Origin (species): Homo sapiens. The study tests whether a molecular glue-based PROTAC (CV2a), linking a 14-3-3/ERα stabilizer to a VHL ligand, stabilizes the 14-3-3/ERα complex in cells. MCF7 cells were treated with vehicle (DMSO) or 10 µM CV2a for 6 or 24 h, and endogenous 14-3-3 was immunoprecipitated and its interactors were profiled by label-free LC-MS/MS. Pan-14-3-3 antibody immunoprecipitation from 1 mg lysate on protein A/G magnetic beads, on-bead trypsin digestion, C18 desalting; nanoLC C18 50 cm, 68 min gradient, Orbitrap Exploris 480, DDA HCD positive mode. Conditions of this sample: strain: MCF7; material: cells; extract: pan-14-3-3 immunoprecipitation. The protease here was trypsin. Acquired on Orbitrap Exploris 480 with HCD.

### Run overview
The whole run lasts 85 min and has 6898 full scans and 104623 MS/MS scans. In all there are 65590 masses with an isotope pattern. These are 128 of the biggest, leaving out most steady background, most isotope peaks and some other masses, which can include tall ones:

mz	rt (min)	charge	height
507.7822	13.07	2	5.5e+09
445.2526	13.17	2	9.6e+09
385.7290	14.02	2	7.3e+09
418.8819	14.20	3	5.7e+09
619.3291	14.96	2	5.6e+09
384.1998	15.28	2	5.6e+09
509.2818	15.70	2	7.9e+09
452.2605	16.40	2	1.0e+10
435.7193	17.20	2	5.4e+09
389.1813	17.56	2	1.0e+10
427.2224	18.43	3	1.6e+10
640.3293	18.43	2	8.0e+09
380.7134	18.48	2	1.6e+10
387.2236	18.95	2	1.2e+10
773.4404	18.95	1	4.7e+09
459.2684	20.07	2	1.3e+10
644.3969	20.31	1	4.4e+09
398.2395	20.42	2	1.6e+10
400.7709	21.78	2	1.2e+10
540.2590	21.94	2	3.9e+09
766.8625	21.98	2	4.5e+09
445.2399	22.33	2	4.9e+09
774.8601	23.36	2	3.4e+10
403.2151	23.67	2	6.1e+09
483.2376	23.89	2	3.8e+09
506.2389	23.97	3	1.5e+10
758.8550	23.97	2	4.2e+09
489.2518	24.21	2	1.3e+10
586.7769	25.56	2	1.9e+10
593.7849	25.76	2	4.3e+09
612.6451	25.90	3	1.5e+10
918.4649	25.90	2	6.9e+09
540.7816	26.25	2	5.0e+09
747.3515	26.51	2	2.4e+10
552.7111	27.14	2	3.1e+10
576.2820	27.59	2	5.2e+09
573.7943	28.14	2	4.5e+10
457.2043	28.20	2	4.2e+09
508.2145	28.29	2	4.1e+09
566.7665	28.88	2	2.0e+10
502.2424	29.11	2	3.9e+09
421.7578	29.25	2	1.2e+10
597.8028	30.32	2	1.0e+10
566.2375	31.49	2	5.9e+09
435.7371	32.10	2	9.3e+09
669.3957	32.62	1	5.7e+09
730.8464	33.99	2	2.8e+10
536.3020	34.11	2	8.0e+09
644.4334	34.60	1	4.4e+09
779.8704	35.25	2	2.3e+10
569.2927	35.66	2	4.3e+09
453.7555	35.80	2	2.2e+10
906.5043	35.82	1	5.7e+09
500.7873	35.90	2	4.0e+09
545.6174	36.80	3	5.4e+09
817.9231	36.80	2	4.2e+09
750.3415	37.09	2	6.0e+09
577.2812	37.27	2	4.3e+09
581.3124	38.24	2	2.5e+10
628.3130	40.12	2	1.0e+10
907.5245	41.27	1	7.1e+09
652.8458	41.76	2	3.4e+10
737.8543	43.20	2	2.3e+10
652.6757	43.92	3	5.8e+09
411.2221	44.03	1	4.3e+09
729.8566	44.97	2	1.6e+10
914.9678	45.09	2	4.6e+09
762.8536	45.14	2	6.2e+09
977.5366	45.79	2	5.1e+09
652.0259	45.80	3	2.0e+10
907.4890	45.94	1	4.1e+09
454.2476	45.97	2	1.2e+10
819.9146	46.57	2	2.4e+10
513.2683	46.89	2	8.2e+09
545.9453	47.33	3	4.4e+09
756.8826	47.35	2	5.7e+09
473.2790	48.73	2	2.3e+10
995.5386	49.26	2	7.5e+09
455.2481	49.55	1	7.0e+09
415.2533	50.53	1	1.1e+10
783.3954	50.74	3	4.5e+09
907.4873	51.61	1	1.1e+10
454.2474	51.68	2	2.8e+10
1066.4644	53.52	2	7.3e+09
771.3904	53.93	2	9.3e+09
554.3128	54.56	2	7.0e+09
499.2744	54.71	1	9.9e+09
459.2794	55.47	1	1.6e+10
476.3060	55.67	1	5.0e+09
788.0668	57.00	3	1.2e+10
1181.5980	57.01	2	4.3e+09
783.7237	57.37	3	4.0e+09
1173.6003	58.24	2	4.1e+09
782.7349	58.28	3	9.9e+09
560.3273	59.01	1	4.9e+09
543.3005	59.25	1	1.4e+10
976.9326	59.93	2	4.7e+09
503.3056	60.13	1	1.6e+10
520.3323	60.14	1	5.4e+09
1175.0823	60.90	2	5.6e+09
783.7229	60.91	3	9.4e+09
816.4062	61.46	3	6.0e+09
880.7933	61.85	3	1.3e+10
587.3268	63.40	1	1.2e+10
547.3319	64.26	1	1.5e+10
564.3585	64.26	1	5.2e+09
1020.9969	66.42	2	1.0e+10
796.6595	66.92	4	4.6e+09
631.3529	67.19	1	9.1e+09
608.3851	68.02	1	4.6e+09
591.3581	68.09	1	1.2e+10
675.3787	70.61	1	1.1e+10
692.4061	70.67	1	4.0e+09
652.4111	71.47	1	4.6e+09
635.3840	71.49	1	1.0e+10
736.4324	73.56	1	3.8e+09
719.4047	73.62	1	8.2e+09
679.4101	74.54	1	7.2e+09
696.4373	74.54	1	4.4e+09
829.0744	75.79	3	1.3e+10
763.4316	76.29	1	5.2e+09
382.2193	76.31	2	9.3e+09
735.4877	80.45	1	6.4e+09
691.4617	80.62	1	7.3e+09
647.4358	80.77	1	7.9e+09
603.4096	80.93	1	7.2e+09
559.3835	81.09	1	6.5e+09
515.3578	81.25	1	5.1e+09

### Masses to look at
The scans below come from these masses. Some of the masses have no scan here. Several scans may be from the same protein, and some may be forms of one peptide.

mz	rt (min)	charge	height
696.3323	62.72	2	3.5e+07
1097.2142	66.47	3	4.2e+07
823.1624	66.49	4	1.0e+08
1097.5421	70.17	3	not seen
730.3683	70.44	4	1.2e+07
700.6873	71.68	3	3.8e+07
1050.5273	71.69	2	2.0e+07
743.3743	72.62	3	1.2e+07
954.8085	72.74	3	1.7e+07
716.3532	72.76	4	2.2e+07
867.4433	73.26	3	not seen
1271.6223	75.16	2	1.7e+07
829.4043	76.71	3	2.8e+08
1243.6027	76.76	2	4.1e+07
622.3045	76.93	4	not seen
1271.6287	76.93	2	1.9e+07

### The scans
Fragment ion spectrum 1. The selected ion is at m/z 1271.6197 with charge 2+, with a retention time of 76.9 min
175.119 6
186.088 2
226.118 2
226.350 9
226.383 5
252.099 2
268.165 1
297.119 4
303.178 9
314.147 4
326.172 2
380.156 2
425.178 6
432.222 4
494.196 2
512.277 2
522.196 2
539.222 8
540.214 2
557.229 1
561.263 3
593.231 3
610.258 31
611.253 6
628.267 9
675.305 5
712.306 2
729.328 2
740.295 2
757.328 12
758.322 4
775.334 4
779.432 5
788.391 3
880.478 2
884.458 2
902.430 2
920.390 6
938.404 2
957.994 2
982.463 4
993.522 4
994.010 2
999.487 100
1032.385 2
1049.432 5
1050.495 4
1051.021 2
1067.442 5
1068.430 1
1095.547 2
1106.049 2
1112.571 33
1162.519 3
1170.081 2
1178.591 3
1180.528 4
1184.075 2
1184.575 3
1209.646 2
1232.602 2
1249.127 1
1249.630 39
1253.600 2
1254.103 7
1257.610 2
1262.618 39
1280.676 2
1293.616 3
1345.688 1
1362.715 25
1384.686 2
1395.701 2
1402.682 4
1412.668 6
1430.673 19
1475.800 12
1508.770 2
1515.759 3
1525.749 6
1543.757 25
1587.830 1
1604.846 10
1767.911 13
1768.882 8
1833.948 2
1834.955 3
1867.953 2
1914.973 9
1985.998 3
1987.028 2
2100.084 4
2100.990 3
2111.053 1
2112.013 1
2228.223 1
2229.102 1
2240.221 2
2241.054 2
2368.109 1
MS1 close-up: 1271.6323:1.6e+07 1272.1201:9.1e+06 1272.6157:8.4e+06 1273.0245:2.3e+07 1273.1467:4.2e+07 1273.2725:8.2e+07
Potential peptides:
1. E[+57.0215]QQNAFYEILHLPNLNEEQR 85%
Ion assignments: 999.487: y8; 1249.630: y10; 1262.618: precursor-H2O^2; 1112.571: y9; 610.258: b5-H2O; 1543.757: b12; 1362.715: y11; 1430.673: b11; 1767.911: y14; 757.328: b6-H2O; 1475.800: y12; 1604.846: y13; 303.178: y2; 1914.973: y15; 628.267: b5; 539.222: b4-H2O; 1525.749: b12-H2O; 425.178: b3-H2O; 1412.668: b11-H2O; 175.119: y1; 920.390: b7-H2O; 1067.442: b8; 1049.432: b8-H2O; 675.305: y5; 297.119: b2-H2O; 432.222: y3; 1402.682: a11; 758.322: b6-NH3; 1180.528: b9; 982.463: y8-NH3; 775.334: b6; 993.522: y16^2; 314.147: internal QNA; 1178.591: y19^2; 1985.998: y16; 1162.519: b9-H2O; 1184.575: b19^2; 561.263: y4; 1515.759: a12; 788.391: y6; 1293.616: b10; 938.404: b7; 1232.602: y10-NH3; 1106.049: y18-NH3^2; 902.430: y7; 1170.081: y19-NH3^2; 186.088: internal NA; 540.214: b4-NH3; 957.994: y15^2; 884.458: y14^2; 1095.547: y9-NH3; 1867.953: b15; 557.229: b4; 2368.109: b19; 1587.830: y13-NH3; 1345.688: y11-NH3

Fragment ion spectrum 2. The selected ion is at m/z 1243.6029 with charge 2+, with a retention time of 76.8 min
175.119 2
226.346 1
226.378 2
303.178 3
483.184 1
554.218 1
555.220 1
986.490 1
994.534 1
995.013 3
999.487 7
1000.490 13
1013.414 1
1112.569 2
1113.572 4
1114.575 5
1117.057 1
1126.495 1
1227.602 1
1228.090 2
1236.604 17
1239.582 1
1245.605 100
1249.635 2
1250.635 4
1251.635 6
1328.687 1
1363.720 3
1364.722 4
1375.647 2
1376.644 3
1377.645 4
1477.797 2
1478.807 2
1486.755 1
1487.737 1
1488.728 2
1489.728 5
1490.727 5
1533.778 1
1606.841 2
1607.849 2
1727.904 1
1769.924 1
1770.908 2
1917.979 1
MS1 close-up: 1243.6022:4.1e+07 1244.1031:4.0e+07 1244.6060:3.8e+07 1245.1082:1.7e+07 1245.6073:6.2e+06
Potential peptides:
1. EQQN[+0.9840]AFYEILHLPNLNEEQR 40%
2. EQ[+0.9840]QNAFYEILHLPNLNEEQR 35%
3. EQQ[+0.9840]NAFYEILHLPNLNEEQR 10%
The doubt is over which residue is modified.
Ion assignments for the leading candidate: 999.487: y8; 303.178: y2; 1112.569: y9; 175.119: y1; 1249.635: y10; 554.218: b5-H2O; 483.184: b4-H2O

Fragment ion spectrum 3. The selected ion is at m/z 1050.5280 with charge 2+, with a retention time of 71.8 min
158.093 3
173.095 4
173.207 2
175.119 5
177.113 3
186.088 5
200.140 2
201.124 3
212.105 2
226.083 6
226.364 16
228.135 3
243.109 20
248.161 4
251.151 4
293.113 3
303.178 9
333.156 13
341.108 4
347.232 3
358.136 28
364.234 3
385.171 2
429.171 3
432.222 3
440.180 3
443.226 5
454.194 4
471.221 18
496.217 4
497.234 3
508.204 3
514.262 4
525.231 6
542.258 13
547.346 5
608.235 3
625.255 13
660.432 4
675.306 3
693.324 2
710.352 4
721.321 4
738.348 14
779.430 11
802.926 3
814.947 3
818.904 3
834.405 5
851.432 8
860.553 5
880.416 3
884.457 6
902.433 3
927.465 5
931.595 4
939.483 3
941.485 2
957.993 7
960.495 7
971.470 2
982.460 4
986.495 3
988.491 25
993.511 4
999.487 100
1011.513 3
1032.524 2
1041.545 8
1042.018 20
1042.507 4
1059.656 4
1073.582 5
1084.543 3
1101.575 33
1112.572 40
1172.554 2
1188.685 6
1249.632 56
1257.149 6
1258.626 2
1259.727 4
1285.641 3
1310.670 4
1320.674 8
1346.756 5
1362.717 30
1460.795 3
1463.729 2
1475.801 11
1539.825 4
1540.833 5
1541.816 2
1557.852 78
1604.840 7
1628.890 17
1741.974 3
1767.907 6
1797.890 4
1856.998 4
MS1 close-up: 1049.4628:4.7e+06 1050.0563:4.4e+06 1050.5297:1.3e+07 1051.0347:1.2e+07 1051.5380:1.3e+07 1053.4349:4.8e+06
Compared with scan 1, this peptide measures about 442.18 Da lighter. Recurring here: scan 1's y10, y11, y12, y13, y14, y14^2, y15^2 and y16^2. Shifted by that mass: that scan's b5 to 186.088 (b2 here), b6 to 333.156 (b3 here), b7 to 496.217 (b4 here), b9 to 738.348 (b6 here), b10 to 851.432 (b7 here).
Potential peptides:
1. NAFYEILHLPNLNEEQR 99%
Ion assignments: 999.487: y8; 1249.632: y10; 1112.572: y9; 1101.575: b9; 1362.717: y11; 988.491: b8; 1042.018: precursor-NH3^2; 471.221: internal NLNE; 738.348: b6; 333.156: b3; 1475.801: y12; 303.178: y2; 851.432: b7; 1604.840: y13; 957.993: y15^2; 960.495: a8; 1767.907: y14; 884.457: y14^2; 175.119: y1; 1073.582: a9; 186.088: b2; 834.405: b7-NH3; 496.217: b4; 251.151: internal LH; 710.352: a6; 993.511: y16^2; 721.321: b6-NH3; 982.460: y8-NH3; 1797.890: b15; 158.093: a2; 675.306: y5; 608.235: b5-NH3; 364.234: internal ILH; 440.180: internal FYE; 1084.543: b9-NH3; 432.222: y3; 802.926: y13^2; 902.433: y7; 293.113: internal YE; 228.135: internal NL; 200.140: internal NL-CO; 212.105: internal PN; 971.470: b8-NH3

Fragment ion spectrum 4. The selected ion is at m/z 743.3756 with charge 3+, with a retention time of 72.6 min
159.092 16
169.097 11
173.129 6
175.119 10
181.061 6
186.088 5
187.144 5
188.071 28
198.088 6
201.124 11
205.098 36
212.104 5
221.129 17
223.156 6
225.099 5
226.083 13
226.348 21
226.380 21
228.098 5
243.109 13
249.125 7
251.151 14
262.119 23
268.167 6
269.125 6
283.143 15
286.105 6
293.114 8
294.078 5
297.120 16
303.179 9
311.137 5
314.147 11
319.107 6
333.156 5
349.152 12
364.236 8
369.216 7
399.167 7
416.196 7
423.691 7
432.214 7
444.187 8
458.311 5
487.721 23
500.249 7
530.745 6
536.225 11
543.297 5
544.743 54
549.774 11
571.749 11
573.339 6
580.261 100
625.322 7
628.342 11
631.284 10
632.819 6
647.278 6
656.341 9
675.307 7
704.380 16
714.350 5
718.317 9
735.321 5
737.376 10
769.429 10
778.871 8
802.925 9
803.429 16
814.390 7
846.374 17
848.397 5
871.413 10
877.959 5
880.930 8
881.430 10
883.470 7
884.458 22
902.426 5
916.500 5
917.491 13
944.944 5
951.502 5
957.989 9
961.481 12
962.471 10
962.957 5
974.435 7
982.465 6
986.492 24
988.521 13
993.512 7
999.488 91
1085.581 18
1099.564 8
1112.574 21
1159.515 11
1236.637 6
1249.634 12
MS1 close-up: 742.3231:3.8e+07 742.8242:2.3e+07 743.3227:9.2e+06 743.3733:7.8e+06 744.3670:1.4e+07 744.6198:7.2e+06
Compared with scan 3, this peptide measures about 128.06 Da heavier. The peaks in common include that scan's y5, y8, y9, y10, y13^2, y14^2, y15^2 and y16^2. Moved by the same mass: scan 3's b2 to 314.147 (b3 here).
Potential peptides:
1. QNAFYEILHLPNLNEEQR 99%
Ion assignments: 999.488: y8; 884.458: y14^2; 1112.574: y9; 803.429: y13^2 isotope; 297.120: b3-NH3; 243.109: b2; 226.083: b2-NH3; 961.481: b8-H2O; 1249.634: y10; 549.774: b9-H2O^2; 314.147: b3; 737.376: precursor-H2O^3; 962.471: b8-NH3; 175.119: y1; 303.179: y2; 957.989: y15^2; 802.925: y13^2; 444.187: b4-NH3; 364.236: internal ILH; 993.512: y16^2; 500.249: y8^2; 625.322: y10^2; 675.307: y5; 982.465: y8-NH3; 225.099: b2-H2O; 848.397: b7-H2O; 333.156: internal NAF

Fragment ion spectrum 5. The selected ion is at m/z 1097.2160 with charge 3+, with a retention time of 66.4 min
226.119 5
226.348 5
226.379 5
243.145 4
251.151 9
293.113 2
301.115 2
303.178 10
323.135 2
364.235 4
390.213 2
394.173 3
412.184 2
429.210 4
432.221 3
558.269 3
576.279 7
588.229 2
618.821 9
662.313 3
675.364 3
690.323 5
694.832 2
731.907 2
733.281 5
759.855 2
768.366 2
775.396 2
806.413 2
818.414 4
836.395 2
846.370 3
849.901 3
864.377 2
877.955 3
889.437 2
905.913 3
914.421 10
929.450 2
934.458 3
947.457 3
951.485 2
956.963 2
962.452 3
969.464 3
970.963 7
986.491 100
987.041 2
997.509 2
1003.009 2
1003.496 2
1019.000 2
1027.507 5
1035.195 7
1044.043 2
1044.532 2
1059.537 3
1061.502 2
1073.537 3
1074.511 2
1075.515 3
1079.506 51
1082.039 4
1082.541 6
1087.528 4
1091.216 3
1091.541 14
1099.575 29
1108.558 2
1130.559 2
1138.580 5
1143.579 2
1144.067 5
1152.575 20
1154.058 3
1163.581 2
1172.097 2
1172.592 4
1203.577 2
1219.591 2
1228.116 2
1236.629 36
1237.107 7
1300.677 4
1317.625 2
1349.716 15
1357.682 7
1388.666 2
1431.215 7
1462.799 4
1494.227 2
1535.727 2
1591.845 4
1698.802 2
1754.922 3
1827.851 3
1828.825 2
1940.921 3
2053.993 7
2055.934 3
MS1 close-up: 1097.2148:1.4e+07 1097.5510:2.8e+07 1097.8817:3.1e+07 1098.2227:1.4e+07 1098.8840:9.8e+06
Potential peptides:
1. ADNKFNKEQQNAFYEILHLPNLTEEQR 99%
Ion assignments: 986.491: y8; 1236.629: y10; 1099.575: y9; 1152.575: b19^2; 1349.716: y11; 1091.541: precursor-NH3^3; 303.178: y2; 914.421: b15^2; 618.821: y10^2; 251.151: internal LH; 1357.682: y22^2; 970.963: b16^2; 1035.195: y25^3; 576.279: b5; 1431.215: y23^2; 2053.993: b17; 1082.541: y9-NH3; 1027.507: b17^2; 1144.067: b19-NH3^2; 690.323: b6; 1462.799: y12; 243.145: internal NK; 364.235: internal ILH; 818.414: b7; 429.210: b4; 1087.528: b18-NH3^2; 1300.677: y21^2; 1591.845: y13; 1172.592: y19^2 isotope; 1940.921: b16; 1754.922: y14; 675.364: y11^2; 947.457: b8; 558.269: b5-H2O; 905.913: b15-NH3^2; 877.955: y14^2; 969.464: y8-NH3; 662.313: y5; 1073.537: y26^3; 432.221: y3; 1091.216: precursor-H2O^3; 1075.515: b9; 1827.851: b15; 849.901: b14^2; 962.452: b16-NH3^2; 889.437: y7; 301.115: b3; 1388.666: b12; 929.450: b8-H2O; 1203.577: b10; 768.366: b13^2; 775.396: y6; 1172.097: y19^2; 731.907: y12^2; 1019.000: b17-NH3^2; 1535.727: b13; 951.485: y15^2; 1163.581: y19-NH3^2; 1494.227: b25^2; 759.855: b13-NH3^2; 1317.625: b11; 412.184: b4-NH3; 1044.043: y17^2; 390.213: internal NKF; 694.832: b12^2; 1228.116: y20-NH3^2; 293.113: internal YE; 1698.802: b14; 1143.579: b19-H2O^2

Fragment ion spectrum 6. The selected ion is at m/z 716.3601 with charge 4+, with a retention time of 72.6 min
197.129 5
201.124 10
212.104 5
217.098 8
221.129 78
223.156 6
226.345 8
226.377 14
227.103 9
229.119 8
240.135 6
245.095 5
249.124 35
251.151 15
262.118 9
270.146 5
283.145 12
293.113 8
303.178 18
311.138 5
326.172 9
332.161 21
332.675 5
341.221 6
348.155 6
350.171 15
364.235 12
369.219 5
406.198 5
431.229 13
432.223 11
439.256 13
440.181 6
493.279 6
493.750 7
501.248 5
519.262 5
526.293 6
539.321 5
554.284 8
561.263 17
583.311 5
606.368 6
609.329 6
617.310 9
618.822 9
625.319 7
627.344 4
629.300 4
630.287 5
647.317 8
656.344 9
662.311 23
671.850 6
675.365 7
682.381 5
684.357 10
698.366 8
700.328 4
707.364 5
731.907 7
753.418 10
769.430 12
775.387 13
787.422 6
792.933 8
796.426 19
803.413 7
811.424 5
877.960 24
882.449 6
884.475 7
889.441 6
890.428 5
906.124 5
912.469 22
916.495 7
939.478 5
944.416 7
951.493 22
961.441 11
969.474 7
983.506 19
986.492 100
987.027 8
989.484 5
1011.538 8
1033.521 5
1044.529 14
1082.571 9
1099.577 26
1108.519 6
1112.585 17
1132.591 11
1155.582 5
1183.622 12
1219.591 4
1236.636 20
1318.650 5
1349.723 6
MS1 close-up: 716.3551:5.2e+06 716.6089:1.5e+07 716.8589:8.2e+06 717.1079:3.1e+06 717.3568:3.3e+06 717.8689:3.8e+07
Compared with scan 5, the neutral mass is about 427.21 Da lighter. The peaks in common include that scan's y9, y10, y10^2, y11, y11^2, y12^2, y14^2 and y15^2. Shifted by that mass: that scan's b12 to 961.441 (b8 here), b13 to 1108.519 (b9 here).
Potential peptides:
1. FNKEQQN[+0.9840]AFYEILHLPNLTEEQR 90%
2. FNKEQQ[+0.9840]NAFYEILHLPNLTEEQR 5%
The doubt is over which residue is modified.
Ion assignments for the leading candidate: 986.492: y8; 1099.577: y9; 877.960: y14^2; 662.311: y5; 951.493: y15^2; 1236.636: y10; 796.426: y13^2; 303.178: y2; 561.263: y4; 251.151: internal LH; 283.145: internal FY-CO; 364.235: internal ILH; 961.441: b8; 432.223: y3; 618.822: y10^2; 262.118: b2; 647.317: b5; 293.113: internal YE; 731.907: y12^2; 493.750: y8^2; 969.474: y8-NH3; 675.365: y11^2; 944.416: b8-NH3; 787.422: y13-H2O^2; 223.156: internal LH-CO; 1349.723: y11; 440.181: internal FYE; 1108.519: b9; 889.441: y7; 493.279: internal EILH; 519.262: b4; 311.138: internal FY; 501.248: b4-H2O; 406.198: internal YEI; 630.287: b5-NH3; 245.095: b2-NH3; 212.104: internal PN; 629.300: b5-H2O

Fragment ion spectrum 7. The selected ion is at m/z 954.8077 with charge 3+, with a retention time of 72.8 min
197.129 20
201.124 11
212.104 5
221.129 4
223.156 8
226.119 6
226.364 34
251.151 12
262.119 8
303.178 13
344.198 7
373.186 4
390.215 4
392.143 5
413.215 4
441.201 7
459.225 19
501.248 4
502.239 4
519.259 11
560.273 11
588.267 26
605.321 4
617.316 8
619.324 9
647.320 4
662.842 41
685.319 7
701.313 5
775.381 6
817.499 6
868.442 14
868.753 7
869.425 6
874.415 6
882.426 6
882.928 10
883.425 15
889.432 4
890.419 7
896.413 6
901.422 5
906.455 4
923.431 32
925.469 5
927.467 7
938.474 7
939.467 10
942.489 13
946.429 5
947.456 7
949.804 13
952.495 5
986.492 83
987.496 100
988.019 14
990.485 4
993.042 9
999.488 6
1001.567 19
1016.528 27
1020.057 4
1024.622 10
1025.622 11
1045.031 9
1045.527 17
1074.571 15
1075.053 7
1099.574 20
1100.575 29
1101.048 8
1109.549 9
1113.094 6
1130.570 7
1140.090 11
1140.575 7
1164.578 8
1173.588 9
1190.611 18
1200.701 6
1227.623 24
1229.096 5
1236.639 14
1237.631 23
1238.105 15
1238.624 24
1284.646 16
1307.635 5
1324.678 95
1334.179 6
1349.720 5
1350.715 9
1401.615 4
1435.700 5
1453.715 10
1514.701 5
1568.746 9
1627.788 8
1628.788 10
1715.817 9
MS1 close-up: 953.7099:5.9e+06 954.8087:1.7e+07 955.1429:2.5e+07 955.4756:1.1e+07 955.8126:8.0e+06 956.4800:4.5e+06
The same neutral mass as scan 6, at another charge and at about the same time. Shared peaks include scan 6's b4, b5, y2, y7, y8, y9, y10 and y11.
Potential peptides:
1. FNKEQQN[+0.9840]AFYEILHLPNLTEEQR 90%
Ion assignments: 987.496: b16^2; 986.492: y8; 1099.574: y9; 883.425: b14^2 2nd isotope; 1236.639: y10; 942.489: y15-H2O^2; 303.178: y2; 519.259: b4; 882.928: b14^2 isotope; 619.324: a5; 1101.048: b18^2; 262.119: b2; 775.381: b6; 882.426: b14^2; 1349.720: y11; 647.320: b5; 501.248: b4-H2O; 373.186: b3-NH3; 889.432: y7; 390.215: b3

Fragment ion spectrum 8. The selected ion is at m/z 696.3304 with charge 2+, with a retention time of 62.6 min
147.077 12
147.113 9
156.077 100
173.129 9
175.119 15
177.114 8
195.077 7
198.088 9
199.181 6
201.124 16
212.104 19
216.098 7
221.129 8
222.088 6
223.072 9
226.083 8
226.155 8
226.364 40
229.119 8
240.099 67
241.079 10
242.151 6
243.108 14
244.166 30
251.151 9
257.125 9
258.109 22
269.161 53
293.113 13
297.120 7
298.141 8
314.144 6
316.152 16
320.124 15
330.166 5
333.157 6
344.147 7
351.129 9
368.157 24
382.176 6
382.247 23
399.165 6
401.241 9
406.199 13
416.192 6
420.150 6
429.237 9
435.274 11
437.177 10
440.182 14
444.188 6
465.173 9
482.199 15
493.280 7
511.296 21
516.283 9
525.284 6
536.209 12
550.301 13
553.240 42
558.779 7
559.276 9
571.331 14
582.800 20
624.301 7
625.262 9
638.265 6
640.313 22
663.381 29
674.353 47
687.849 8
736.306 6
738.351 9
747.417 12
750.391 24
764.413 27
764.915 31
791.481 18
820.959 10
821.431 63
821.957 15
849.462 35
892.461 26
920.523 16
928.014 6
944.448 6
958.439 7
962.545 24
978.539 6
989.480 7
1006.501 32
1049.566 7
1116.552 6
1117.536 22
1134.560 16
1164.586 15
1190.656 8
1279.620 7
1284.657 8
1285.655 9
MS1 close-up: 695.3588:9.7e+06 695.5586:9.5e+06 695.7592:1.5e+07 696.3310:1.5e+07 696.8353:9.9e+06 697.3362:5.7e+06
Potential peptides:
1. EQQNAFYEILH 99%
Ion assignments: 156.077: y1; 240.099: b2-H2O; 269.161: y2; 674.353: y5; 553.240: b5-H2O; 1006.501: y8; 892.461: y7; 368.157: b3-H2O; 382.247: y3; 258.109: b2; 1117.536: y9-NH3; 1134.560: y9; 482.199: b4-H2O; 243.108: internal QN; 440.182: internal FYE; 406.199: internal YEI; 293.113: internal YE; 241.079: b2-NH3; 257.125: internal QQ; 251.151: y2-H2O; 559.276: y9-NH3^2; 558.779: y9-H2O^2; 493.280: y4-H2O; 989.480: y8-NH3; 314.144: internal QNA; 333.157: internal NAF; 382.176: internal AFY; 1116.552: y9-H2O

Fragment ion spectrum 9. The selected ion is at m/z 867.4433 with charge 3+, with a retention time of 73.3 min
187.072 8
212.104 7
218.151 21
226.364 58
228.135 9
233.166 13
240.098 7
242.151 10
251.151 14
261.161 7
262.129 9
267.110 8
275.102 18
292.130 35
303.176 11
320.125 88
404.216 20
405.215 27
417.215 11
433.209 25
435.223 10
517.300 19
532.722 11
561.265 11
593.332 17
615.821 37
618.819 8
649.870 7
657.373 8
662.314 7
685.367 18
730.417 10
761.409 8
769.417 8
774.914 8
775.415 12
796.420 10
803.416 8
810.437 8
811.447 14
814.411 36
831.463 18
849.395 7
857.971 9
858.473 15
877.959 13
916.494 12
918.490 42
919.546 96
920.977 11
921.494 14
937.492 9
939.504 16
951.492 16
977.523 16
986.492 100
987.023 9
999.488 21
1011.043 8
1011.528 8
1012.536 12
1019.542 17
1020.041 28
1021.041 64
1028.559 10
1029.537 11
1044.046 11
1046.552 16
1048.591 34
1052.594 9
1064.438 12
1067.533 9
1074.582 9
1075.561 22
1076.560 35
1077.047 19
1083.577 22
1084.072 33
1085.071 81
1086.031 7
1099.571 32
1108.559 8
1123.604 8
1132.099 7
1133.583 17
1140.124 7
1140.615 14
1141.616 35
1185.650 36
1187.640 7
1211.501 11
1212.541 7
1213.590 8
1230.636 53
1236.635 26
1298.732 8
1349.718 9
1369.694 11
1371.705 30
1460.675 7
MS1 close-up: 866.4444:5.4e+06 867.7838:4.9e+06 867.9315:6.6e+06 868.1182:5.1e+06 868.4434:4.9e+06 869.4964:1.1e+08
Compared with scan 5, this peptide measures about 689.32 Da lighter. The peaks in common include scan 5's y8, y9, y10, y10^2, y11, y14^2, y15^2 and y17^2.
Potential peptides:
1. KEQQNAFYEILHLPNLTEEQR 99%
Ion assignments: 986.492: y8; 1085.071: b18^2; 1076.560: b18-NH3^2; 1099.571: y9; 1236.635: y10; 951.492: y15^2; 877.959: y14^2; 561.265: y4; 1044.046: y17^2; 303.176: y2; 796.420: y13^2; 1349.718: y11; 987.023: y16^2; 618.819: y10^2; 1011.528: b17-H2O^2; 1213.590: b20^2; 662.314: y5

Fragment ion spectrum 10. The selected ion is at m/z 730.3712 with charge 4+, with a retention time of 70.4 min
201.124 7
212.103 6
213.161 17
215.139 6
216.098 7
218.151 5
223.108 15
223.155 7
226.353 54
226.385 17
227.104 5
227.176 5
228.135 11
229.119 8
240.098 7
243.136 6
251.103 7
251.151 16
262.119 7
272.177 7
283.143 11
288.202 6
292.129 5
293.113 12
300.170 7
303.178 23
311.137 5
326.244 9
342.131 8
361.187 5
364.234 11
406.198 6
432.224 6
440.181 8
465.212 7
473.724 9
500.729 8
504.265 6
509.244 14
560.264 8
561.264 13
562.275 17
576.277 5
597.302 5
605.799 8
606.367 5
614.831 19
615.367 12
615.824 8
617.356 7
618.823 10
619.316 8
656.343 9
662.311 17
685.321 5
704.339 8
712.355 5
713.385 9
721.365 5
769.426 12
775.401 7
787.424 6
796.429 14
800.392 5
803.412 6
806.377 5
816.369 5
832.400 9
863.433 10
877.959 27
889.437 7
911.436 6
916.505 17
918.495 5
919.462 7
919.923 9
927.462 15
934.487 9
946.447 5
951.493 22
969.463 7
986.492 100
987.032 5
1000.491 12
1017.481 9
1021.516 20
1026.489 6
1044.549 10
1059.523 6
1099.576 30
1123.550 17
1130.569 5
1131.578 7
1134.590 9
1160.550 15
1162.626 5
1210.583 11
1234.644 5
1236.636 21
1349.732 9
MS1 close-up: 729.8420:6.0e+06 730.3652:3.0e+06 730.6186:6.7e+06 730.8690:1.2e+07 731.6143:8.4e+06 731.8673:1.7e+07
Relative to scan 6, this peptide measures about 56.04 Da heavier. Shared peaks include scan 6's y8, y9, y10, y10^2, y11, y13^2, y14^2 and y15^2. Shifted by that mass: scan 6's b8 to 1017.481.
Potential peptides:
1. FNK[+57.0215]EQQNAFYEILHLPNLTEEQR 50%
2. FNKE[+57.0215]QQNAFYEILHLPNLTEEQR 20%
3. [+57.0215]-FNKEQQNAFYEILHLPNLTEEQR 5%
The doubt is over which residue is modified.
Ion assignments for the leading candidate: 986.492: y8; 1099.576: y9; 877.959: y14^2; 303.178: y2; 951.493: y15^2; 1236.636: y10; 662.311: y5; 796.429: y13^2; 509.244: b8^2; 561.264: y4; 364.234: internal ILH; 618.823: y10^2; 1017.481: b8; 1349.732: y11; 473.724: b7^2; 832.400: b6; 704.339: b5; 440.181: internal FYE; 500.729: b8-NH3^2; 775.401: y6; 465.212: b7-NH3^2; 889.437: y7; 969.463: y8-NH3; 262.119: b2; 406.198: internal YEI; 787.424: y13-H2O^2; 432.224: y3; 576.277: b4; 946.447: b7

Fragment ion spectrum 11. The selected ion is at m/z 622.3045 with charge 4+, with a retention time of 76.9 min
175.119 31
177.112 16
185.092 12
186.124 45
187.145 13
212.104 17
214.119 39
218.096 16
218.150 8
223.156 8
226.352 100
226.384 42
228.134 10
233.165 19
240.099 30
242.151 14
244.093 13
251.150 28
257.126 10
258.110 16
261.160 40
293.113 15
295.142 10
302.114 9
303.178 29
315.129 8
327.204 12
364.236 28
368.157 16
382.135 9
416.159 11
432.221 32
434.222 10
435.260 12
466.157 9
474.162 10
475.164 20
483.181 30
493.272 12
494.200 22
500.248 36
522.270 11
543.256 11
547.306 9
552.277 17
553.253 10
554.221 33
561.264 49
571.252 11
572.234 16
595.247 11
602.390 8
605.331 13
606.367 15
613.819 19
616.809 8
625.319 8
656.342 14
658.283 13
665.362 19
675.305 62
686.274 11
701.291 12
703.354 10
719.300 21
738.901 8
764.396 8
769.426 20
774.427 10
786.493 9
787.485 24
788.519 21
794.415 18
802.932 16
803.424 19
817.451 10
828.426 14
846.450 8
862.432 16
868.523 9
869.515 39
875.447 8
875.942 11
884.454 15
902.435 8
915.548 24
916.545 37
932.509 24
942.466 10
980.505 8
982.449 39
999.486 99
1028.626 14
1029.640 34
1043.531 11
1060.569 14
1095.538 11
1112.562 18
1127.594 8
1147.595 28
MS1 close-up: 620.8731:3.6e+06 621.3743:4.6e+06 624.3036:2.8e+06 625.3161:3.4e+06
Relative to scan 1, this peptide measures about 56.04 Da lighter. Recurring here: scan 1's y2, y3, y4, y5, y7, y8, y9 and y14^2. Shifted by that mass: that scan's b5 to 572.234, b6 to 719.300.
Potential peptides:
1. EQQN[+0.9840]AFYEILHLPNLNEEQR 95%
Ion assignments: 999.486: y8; 675.305: y5; 561.264: y4; 500.248: y8^2; 554.221: b5-H2O; 432.221: y3; 175.119: y1; 483.181: b4-H2O; 240.099: b2-H2O; 303.178: y2; 364.236: internal ILH; 719.300: b6; 794.415: y13-NH3^2; 1112.562: y9; 258.110: b2; 368.157: b3-H2O; 572.234: b5; 802.932: y13^2; 884.454: y14^2; 658.283: y5-NH3; 701.291: b6-H2O; 1095.538: y9-NH3; 543.256: y4-H2O; 875.942: y14-NH3^2; 875.447: y14-H2O^2; 616.809: y10-NH3^2; 902.435: y7; 315.129: internal QN[+0.9840]A; 625.319: y10^2

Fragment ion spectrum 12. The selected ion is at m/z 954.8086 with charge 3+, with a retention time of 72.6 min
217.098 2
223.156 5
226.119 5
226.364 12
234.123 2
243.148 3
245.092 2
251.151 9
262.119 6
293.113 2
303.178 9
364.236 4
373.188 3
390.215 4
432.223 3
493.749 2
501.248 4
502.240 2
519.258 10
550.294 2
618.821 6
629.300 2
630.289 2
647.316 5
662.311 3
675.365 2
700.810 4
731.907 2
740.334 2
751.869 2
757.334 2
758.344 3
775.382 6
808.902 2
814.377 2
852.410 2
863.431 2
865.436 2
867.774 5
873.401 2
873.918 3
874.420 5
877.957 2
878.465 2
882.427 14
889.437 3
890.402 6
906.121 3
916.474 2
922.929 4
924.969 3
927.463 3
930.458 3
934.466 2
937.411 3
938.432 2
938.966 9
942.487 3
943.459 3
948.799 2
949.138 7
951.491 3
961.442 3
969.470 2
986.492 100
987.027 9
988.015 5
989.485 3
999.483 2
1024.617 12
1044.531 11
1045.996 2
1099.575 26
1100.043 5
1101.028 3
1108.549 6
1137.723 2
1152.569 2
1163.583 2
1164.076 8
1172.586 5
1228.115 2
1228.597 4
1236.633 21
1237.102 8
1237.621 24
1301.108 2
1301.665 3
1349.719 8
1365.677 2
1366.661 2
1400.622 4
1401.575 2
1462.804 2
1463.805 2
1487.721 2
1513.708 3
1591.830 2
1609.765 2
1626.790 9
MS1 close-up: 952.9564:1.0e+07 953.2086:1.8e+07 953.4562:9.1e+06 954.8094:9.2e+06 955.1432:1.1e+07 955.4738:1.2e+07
Same precursor as scan 7 and at about the same time. Shared peaks include scan 7's b6, b14^2, y2, y7, y8, y9, y10 and y11.
Potential peptides:
1. FNKEQQN[+0.9840]AFYEILHLPNLTEEQR 99%
Ion assignments: 986.492: y8; 1099.575: y9; 1236.633: y10; 882.427: b14^2; 519.258: b4; 1626.790: b13; 251.151: internal LH; 303.178: y2; 938.966: b15^2; 1349.719: y11; 1237.102: y20^2; 1164.076: y19-NH3^2; 949.138: precursor-NH3^3; 618.821: y10^2; 262.119: b2; 775.382: b6; 1108.549: y18^2; 890.402: b7; 867.774: y21^3; 1100.043: y18-NH3^2; 223.156: internal LH-CO; 647.316: b5; 1172.586: y19^2; 874.420: b14-NH3^2 isotope; 700.810: b11^2; 1228.597: y20-NH3^2; 501.248: b4-H2O; 1400.622: b11; 364.236: internal ILH; 390.215: b3; 1513.708: b12; 951.491: y15^2; 930.458: b15-NH3^2; 961.442: b8; 373.188: b3-NH3; 942.487: y15-H2O^2; 758.344: b6-NH3; 873.918: b14-NH3^2; 889.437: y7; 662.311: y5; 432.223: y3; 243.148: internal NK; 969.470: y8-NH3; 675.365: y11^2; 878.465: y14^2 isotope; 630.289: b5-NH3; 1609.765: b13-NH3; 731.907: y12^2; 629.300: b5-H2O; 493.749: y8^2; 293.113: internal YE; 1463.805: y12 isotope; 948.799: precursor-H2O^3; 1462.804: y12; 234.123: a2; 877.957: y14^2; 1163.583: y19-H2O^2; 245.092: b2-NH3; 1591.830: y13; 1228.115: y20-H2O^2; 550.294: y9^2

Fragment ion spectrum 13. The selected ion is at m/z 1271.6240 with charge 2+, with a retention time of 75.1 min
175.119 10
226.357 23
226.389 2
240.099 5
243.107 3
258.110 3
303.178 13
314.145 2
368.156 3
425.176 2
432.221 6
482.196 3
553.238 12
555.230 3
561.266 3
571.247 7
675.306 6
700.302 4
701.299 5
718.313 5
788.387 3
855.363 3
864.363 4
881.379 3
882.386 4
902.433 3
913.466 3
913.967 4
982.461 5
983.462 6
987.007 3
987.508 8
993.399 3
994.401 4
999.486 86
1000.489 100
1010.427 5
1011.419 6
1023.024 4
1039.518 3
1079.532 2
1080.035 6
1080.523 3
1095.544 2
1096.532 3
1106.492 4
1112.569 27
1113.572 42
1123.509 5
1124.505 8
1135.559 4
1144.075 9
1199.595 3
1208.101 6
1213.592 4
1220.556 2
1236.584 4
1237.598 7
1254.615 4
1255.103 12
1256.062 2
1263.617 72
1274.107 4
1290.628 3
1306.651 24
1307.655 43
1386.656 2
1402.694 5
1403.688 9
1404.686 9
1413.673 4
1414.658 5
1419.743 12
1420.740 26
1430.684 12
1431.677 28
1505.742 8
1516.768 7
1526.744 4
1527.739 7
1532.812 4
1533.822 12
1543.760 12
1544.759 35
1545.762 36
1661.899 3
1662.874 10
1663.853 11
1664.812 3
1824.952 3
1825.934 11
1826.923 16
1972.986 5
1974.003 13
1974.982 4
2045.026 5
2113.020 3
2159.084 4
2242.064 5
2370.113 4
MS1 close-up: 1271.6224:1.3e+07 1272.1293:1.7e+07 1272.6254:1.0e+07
The same precursor as scan 1, but 2 min earlier. A modification may sit on another residue here, which would move the fragments between the two sites. Recurring here: that scan's y2, y3, y4, y5, y6, y7, y8 and y9.
Potential peptides:
1. EQQNAFYEILH[+57.0215]LPNLNEEQR 90%
Ion assignments: 1000.489: y8 isotope; 999.486: y8; 1112.569: y9; 1306.651: y10; 303.178: y2; 1543.760: b12; 1430.684: b11; 1419.743: y11; 553.238: b5-H2O; 175.119: y1; 571.247: b5; 1527.739: b12-NH3 isotope; 675.306: y5; 983.462: y8-NH3 isotope; 432.221: y3; 718.313: b6; 701.299: b6-NH3; 240.099: b2-H2O; 1123.509: b9; 982.461: y8-NH3; 1010.427: b8; 1402.694: y11-NH3; 1526.744: b12-NH3; 1106.492: b9-NH3; 700.302: b6-H2O; 1532.812: y12; 1236.584: b10; 864.363: b7-NH3; 994.401: b8-NH3 isotope; 993.399: b8-NH3; 561.266: y4; 788.387: y6; 482.196: b4-H2O; 1824.952: y14; 902.433: y7; 881.379: b7; 368.156: b3-H2O; 258.110: b2; 1095.544: y9-NH3; 314.145: internal QNA

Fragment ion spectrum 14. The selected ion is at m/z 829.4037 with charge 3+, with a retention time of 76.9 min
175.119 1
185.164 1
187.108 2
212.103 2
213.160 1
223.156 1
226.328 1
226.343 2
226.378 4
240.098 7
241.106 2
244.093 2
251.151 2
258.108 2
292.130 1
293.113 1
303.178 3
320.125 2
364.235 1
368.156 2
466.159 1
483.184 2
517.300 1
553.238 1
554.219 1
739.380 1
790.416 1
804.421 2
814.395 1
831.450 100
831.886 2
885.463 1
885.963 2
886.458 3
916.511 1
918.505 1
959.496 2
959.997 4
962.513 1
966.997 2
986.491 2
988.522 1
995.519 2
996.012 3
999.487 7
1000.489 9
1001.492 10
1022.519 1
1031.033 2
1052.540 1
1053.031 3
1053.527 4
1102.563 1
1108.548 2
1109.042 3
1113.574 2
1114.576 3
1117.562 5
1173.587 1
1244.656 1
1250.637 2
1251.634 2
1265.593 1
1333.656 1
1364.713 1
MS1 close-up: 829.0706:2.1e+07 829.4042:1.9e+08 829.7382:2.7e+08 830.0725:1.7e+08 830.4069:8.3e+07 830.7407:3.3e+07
Potential peptides:
1. EQQNAFYEILHLPN[+0.9840]LNEEQR 40%
2. EQQNAFYEILHLPNLN[+0.9840]EEQR 35%
The doubt is over which residue is modified.
Ion assignments for the leading candidate: 1001.492: y8 isotope; 1000.489: y8; 240.098: b2-H2O; 1114.576: y9 isotope; 303.178: y2; 483.184: b4-NH3; 258.108: b2; 1113.574: y9; 368.156: b3-H2O; 1250.637: y10; 553.238: b5-H2O; 175.119: y1; 554.219: b5-NH3

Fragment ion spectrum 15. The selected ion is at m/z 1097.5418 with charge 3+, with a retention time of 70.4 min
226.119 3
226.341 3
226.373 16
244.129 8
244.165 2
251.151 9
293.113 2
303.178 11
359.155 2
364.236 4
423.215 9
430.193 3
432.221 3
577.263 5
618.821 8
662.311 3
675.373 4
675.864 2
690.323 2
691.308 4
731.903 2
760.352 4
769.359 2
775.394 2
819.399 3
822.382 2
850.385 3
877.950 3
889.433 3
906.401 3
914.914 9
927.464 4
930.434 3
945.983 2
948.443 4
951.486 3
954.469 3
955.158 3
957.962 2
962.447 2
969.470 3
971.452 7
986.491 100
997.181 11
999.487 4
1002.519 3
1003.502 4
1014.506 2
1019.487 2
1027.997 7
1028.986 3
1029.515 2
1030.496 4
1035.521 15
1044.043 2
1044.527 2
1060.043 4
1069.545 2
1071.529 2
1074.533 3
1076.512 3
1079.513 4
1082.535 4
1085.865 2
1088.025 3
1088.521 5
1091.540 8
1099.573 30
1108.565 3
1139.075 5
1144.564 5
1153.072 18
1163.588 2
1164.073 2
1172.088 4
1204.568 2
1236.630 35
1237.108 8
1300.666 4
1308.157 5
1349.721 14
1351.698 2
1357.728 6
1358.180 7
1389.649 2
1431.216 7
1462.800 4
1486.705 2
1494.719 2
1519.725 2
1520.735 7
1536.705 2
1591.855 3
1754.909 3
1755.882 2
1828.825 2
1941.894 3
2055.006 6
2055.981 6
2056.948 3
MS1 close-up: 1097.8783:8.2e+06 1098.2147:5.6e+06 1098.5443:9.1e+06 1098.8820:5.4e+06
Relative to scan 5, this peptide measures about 0.98 Da heavier. Shared peaks include scan 5's y13, y14, y14^2, y15^2, y17^2, y19^2, y21^2 and y23^2. Moved by the same mass: that scan's b4 to 430.193, b5 to 577.263, b6 to 691.308, b7 to 819.399, b8 to 948.443.
Potential peptides:
1. ADN[+0.9840]KFNKEQQNAFYEILHLPNLTEEQR 95%
Ion assignments: 986.491: y8; 1236.630: y10; 1099.573: y9; 1153.072: b19^2; 1035.521: y17-NH3^2; 1349.721: y11; 303.178: y2; 997.181: y24^3; 251.151: internal LH; 914.914: b15^2; 1091.540: precursor-H2O^3; 618.821: y10^2; 244.129: internal N[+0.9840]K; 1431.216: y23^2; 971.452: b16^2; 1027.997: b17^2; 2055.006: b17; 1088.521: b18-NH3^2 isotope; 577.263: b5; 1144.564: b19-NH3^2; 1082.535: y9-NH3; 760.352: b13-NH3^2; 364.236: internal ILH; 1462.800: y12; 691.308: b6; 948.443: b8; 1172.088: y19^2; 1300.666: y21^2; 675.373: y11^2; 1591.855: y13; 969.470: y8-NH3; 432.221: y3; 819.399: b7; 1754.909: y14; 662.311: y5; 430.193: b4; 1941.894: b16; 889.433: y7; 1088.025: b18-NH3^2; 877.950: y14^2; 1076.512: b9; 850.385: b14^2; 930.434: b8-H2O; 951.486: y15^2; 906.401: b15-NH3^2; 731.903: y12^2; 1044.043: y17^2; 1019.487: b17-NH3^2; 1828.825: b15; 1494.719: b25^2; 1204.568: b10; 1163.588: y19-NH3^2; 775.394: y6; 1389.649: b12; 962.447: b16-H2O^2; 359.155: internal DN[+0.9840]K; 1536.705: b13; 293.113: internal YE

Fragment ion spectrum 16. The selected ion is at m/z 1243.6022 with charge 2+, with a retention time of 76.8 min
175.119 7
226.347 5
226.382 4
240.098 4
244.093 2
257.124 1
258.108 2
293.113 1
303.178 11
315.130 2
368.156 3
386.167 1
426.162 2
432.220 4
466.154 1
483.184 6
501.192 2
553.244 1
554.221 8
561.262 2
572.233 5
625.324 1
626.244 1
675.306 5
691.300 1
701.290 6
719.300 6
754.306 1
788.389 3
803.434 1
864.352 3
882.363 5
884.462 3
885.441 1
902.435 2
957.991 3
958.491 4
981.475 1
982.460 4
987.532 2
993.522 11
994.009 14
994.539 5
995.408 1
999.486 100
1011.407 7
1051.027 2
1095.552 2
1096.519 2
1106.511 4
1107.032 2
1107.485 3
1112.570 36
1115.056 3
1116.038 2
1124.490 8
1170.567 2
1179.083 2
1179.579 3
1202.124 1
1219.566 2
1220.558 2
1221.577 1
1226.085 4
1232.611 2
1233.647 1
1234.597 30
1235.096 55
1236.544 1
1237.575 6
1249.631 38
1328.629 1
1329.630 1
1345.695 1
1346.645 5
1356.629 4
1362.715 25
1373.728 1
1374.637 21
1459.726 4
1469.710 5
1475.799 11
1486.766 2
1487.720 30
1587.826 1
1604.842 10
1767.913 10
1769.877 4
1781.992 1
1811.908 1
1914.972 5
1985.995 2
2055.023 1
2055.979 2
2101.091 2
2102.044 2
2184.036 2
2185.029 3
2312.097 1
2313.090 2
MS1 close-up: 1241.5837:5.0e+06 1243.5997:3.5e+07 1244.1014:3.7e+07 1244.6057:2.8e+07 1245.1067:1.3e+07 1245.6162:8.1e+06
Same neutral mass as scan 11, at another charge and at about the same time. Recurring here: scan 11's y3, y4, y5, y7, y8, y9, y10^2 and y14^2.
Potential peptides:
1. EQQN[+0.9840]AFYEILHLPNLNEEQR 99%
Ion assignments: 999.486: y8; 1235.096: precursor-NH3^2; 1249.631: y10; 1112.570: y9; 1234.597: precursor-H2O^2; 1487.720: b12; 1362.715: y11; 1374.637: b11; 1475.799: y12; 303.178: y2; 1604.842: y13; 1767.913: y14; 554.221: b5-H2O; 1124.490: b9; 1011.407: b8; 175.119: y1; 1237.575: b10; 719.300: b6; 483.184: b4-H2O; 701.290: b6-H2O; 572.233: b5; 1346.645: a11; 1469.710: b12-H2O; 675.306: y5; 882.363: b7; 1914.972: y15; 432.220: y3; 240.098: b2-H2O; 1459.726: a12; 982.460: y8-NH3; 1356.629: b11-H2O; 958.491: y15^2 isotope; 1115.056: y18^2; 1179.579: y19^2 isotope; 2185.029: b18 isotope; 957.991: y15^2; 884.462: y14^2; 788.389: y6; 864.352: b7-H2O; 368.156: b3-H2O; 902.435: y7; 258.108: b2; 1051.027: y17^2; 561.262: y4; 244.093: internal QN[+0.9840]; 1985.995: y16; 315.130: internal QN[+0.9840]A; 2184.036: b18; 1232.611: y10-NH3; 2313.090: b19 isotope; 1170.567: y19-NH3^2; 1179.083: y19^2; 501.192: b4; 1220.558: b10-NH3; 1095.552: y9-NH3; 1219.566: b10-H2O; 1811.908: b15; 257.124: internal QQ; 1345.695: y11-NH3; 386.167: b3; 625.324: y10^2; 981.475: y8-H2O; 2312.097: b19; 293.113: internal YE; 1587.826: y13-NH3

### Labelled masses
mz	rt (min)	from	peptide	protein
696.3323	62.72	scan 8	EQQNAFYEILH	spa of Staphylococcus aureus, a contaminant
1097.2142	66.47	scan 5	ADNKFNKEQQNAFYEILHLPNLTEEQR	spa of Staphylococcus aureus, a contaminant
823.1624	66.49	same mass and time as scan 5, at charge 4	ADNKFNKEQQNAFYEILHLPNLTEEQR	spa of Staphylococcus aureus, a contaminant
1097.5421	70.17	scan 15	ADN[+0.9840]KFNKEQQNAFYEILHLPNLTEEQR	spa of Staphylococcus aureus, a contaminant
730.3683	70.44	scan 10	FNK[+57.0215]EQQNAFYEILHLPNLTEEQR (uncertain)	spa of Staphylococcus aureus, a contaminant, if the peptide is right
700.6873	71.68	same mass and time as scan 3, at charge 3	NAFYEILHLPNLNEEQR	spa of Staphylococcus aureus, a contaminant
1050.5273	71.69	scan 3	NAFYEILHLPNLNEEQR	spa of Staphylococcus aureus, a contaminant
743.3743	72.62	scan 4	QNAFYEILHLPNLNEEQR	spa of Staphylococcus aureus, a contaminant
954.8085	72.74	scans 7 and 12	FNKEQQN[+0.9840]AFYEILHLPNLTEEQR	spa of Staphylococcus aureus, a contaminant
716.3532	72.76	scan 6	FNKEQQN[+0.9840]AFYEILHLPNLTEEQR (site uncertain)	spa of Staphylococcus aureus, a contaminant
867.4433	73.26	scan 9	KEQQNAFYEILHLPNLTEEQR	spa of Staphylococcus aureus, a contaminant
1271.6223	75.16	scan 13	EQQNAFYEILH[+57.0215]LPNLNEEQR	spa of Staphylococcus aureus, a contaminant
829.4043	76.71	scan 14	EQQNAFYEILHLPN[+0.9840]LNEEQR (only a guess)	spa of Staphylococcus aureus, a contaminant, if the peptide is right
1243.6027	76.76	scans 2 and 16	EQQN[+0.9840]AFYEILHLPNLNEEQR	spa of Staphylococcus aureus, a contaminant
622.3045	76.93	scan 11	EQQN[+0.9840]AFYEILHLPNLNEEQR	spa of Staphylococcus aureus, a contaminant
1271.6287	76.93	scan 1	E[+57.0215]QQNAFYEILHLPNLNEEQR	spa of Staphylococcus aureus, a contaminant

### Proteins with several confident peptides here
- Scans 1, 2, 3, 4, 5, 6, 7, 8, 9, 11, 12, 13, 15 and 16: 7 peptides of Immunoglobulin G-binding protein A (spa, P38507, Staphylococcus aureus), a common contaminant. These scans cover residues 219-238 and 270-296 of its 508 residues. Scans 10 and 14 may belong here too.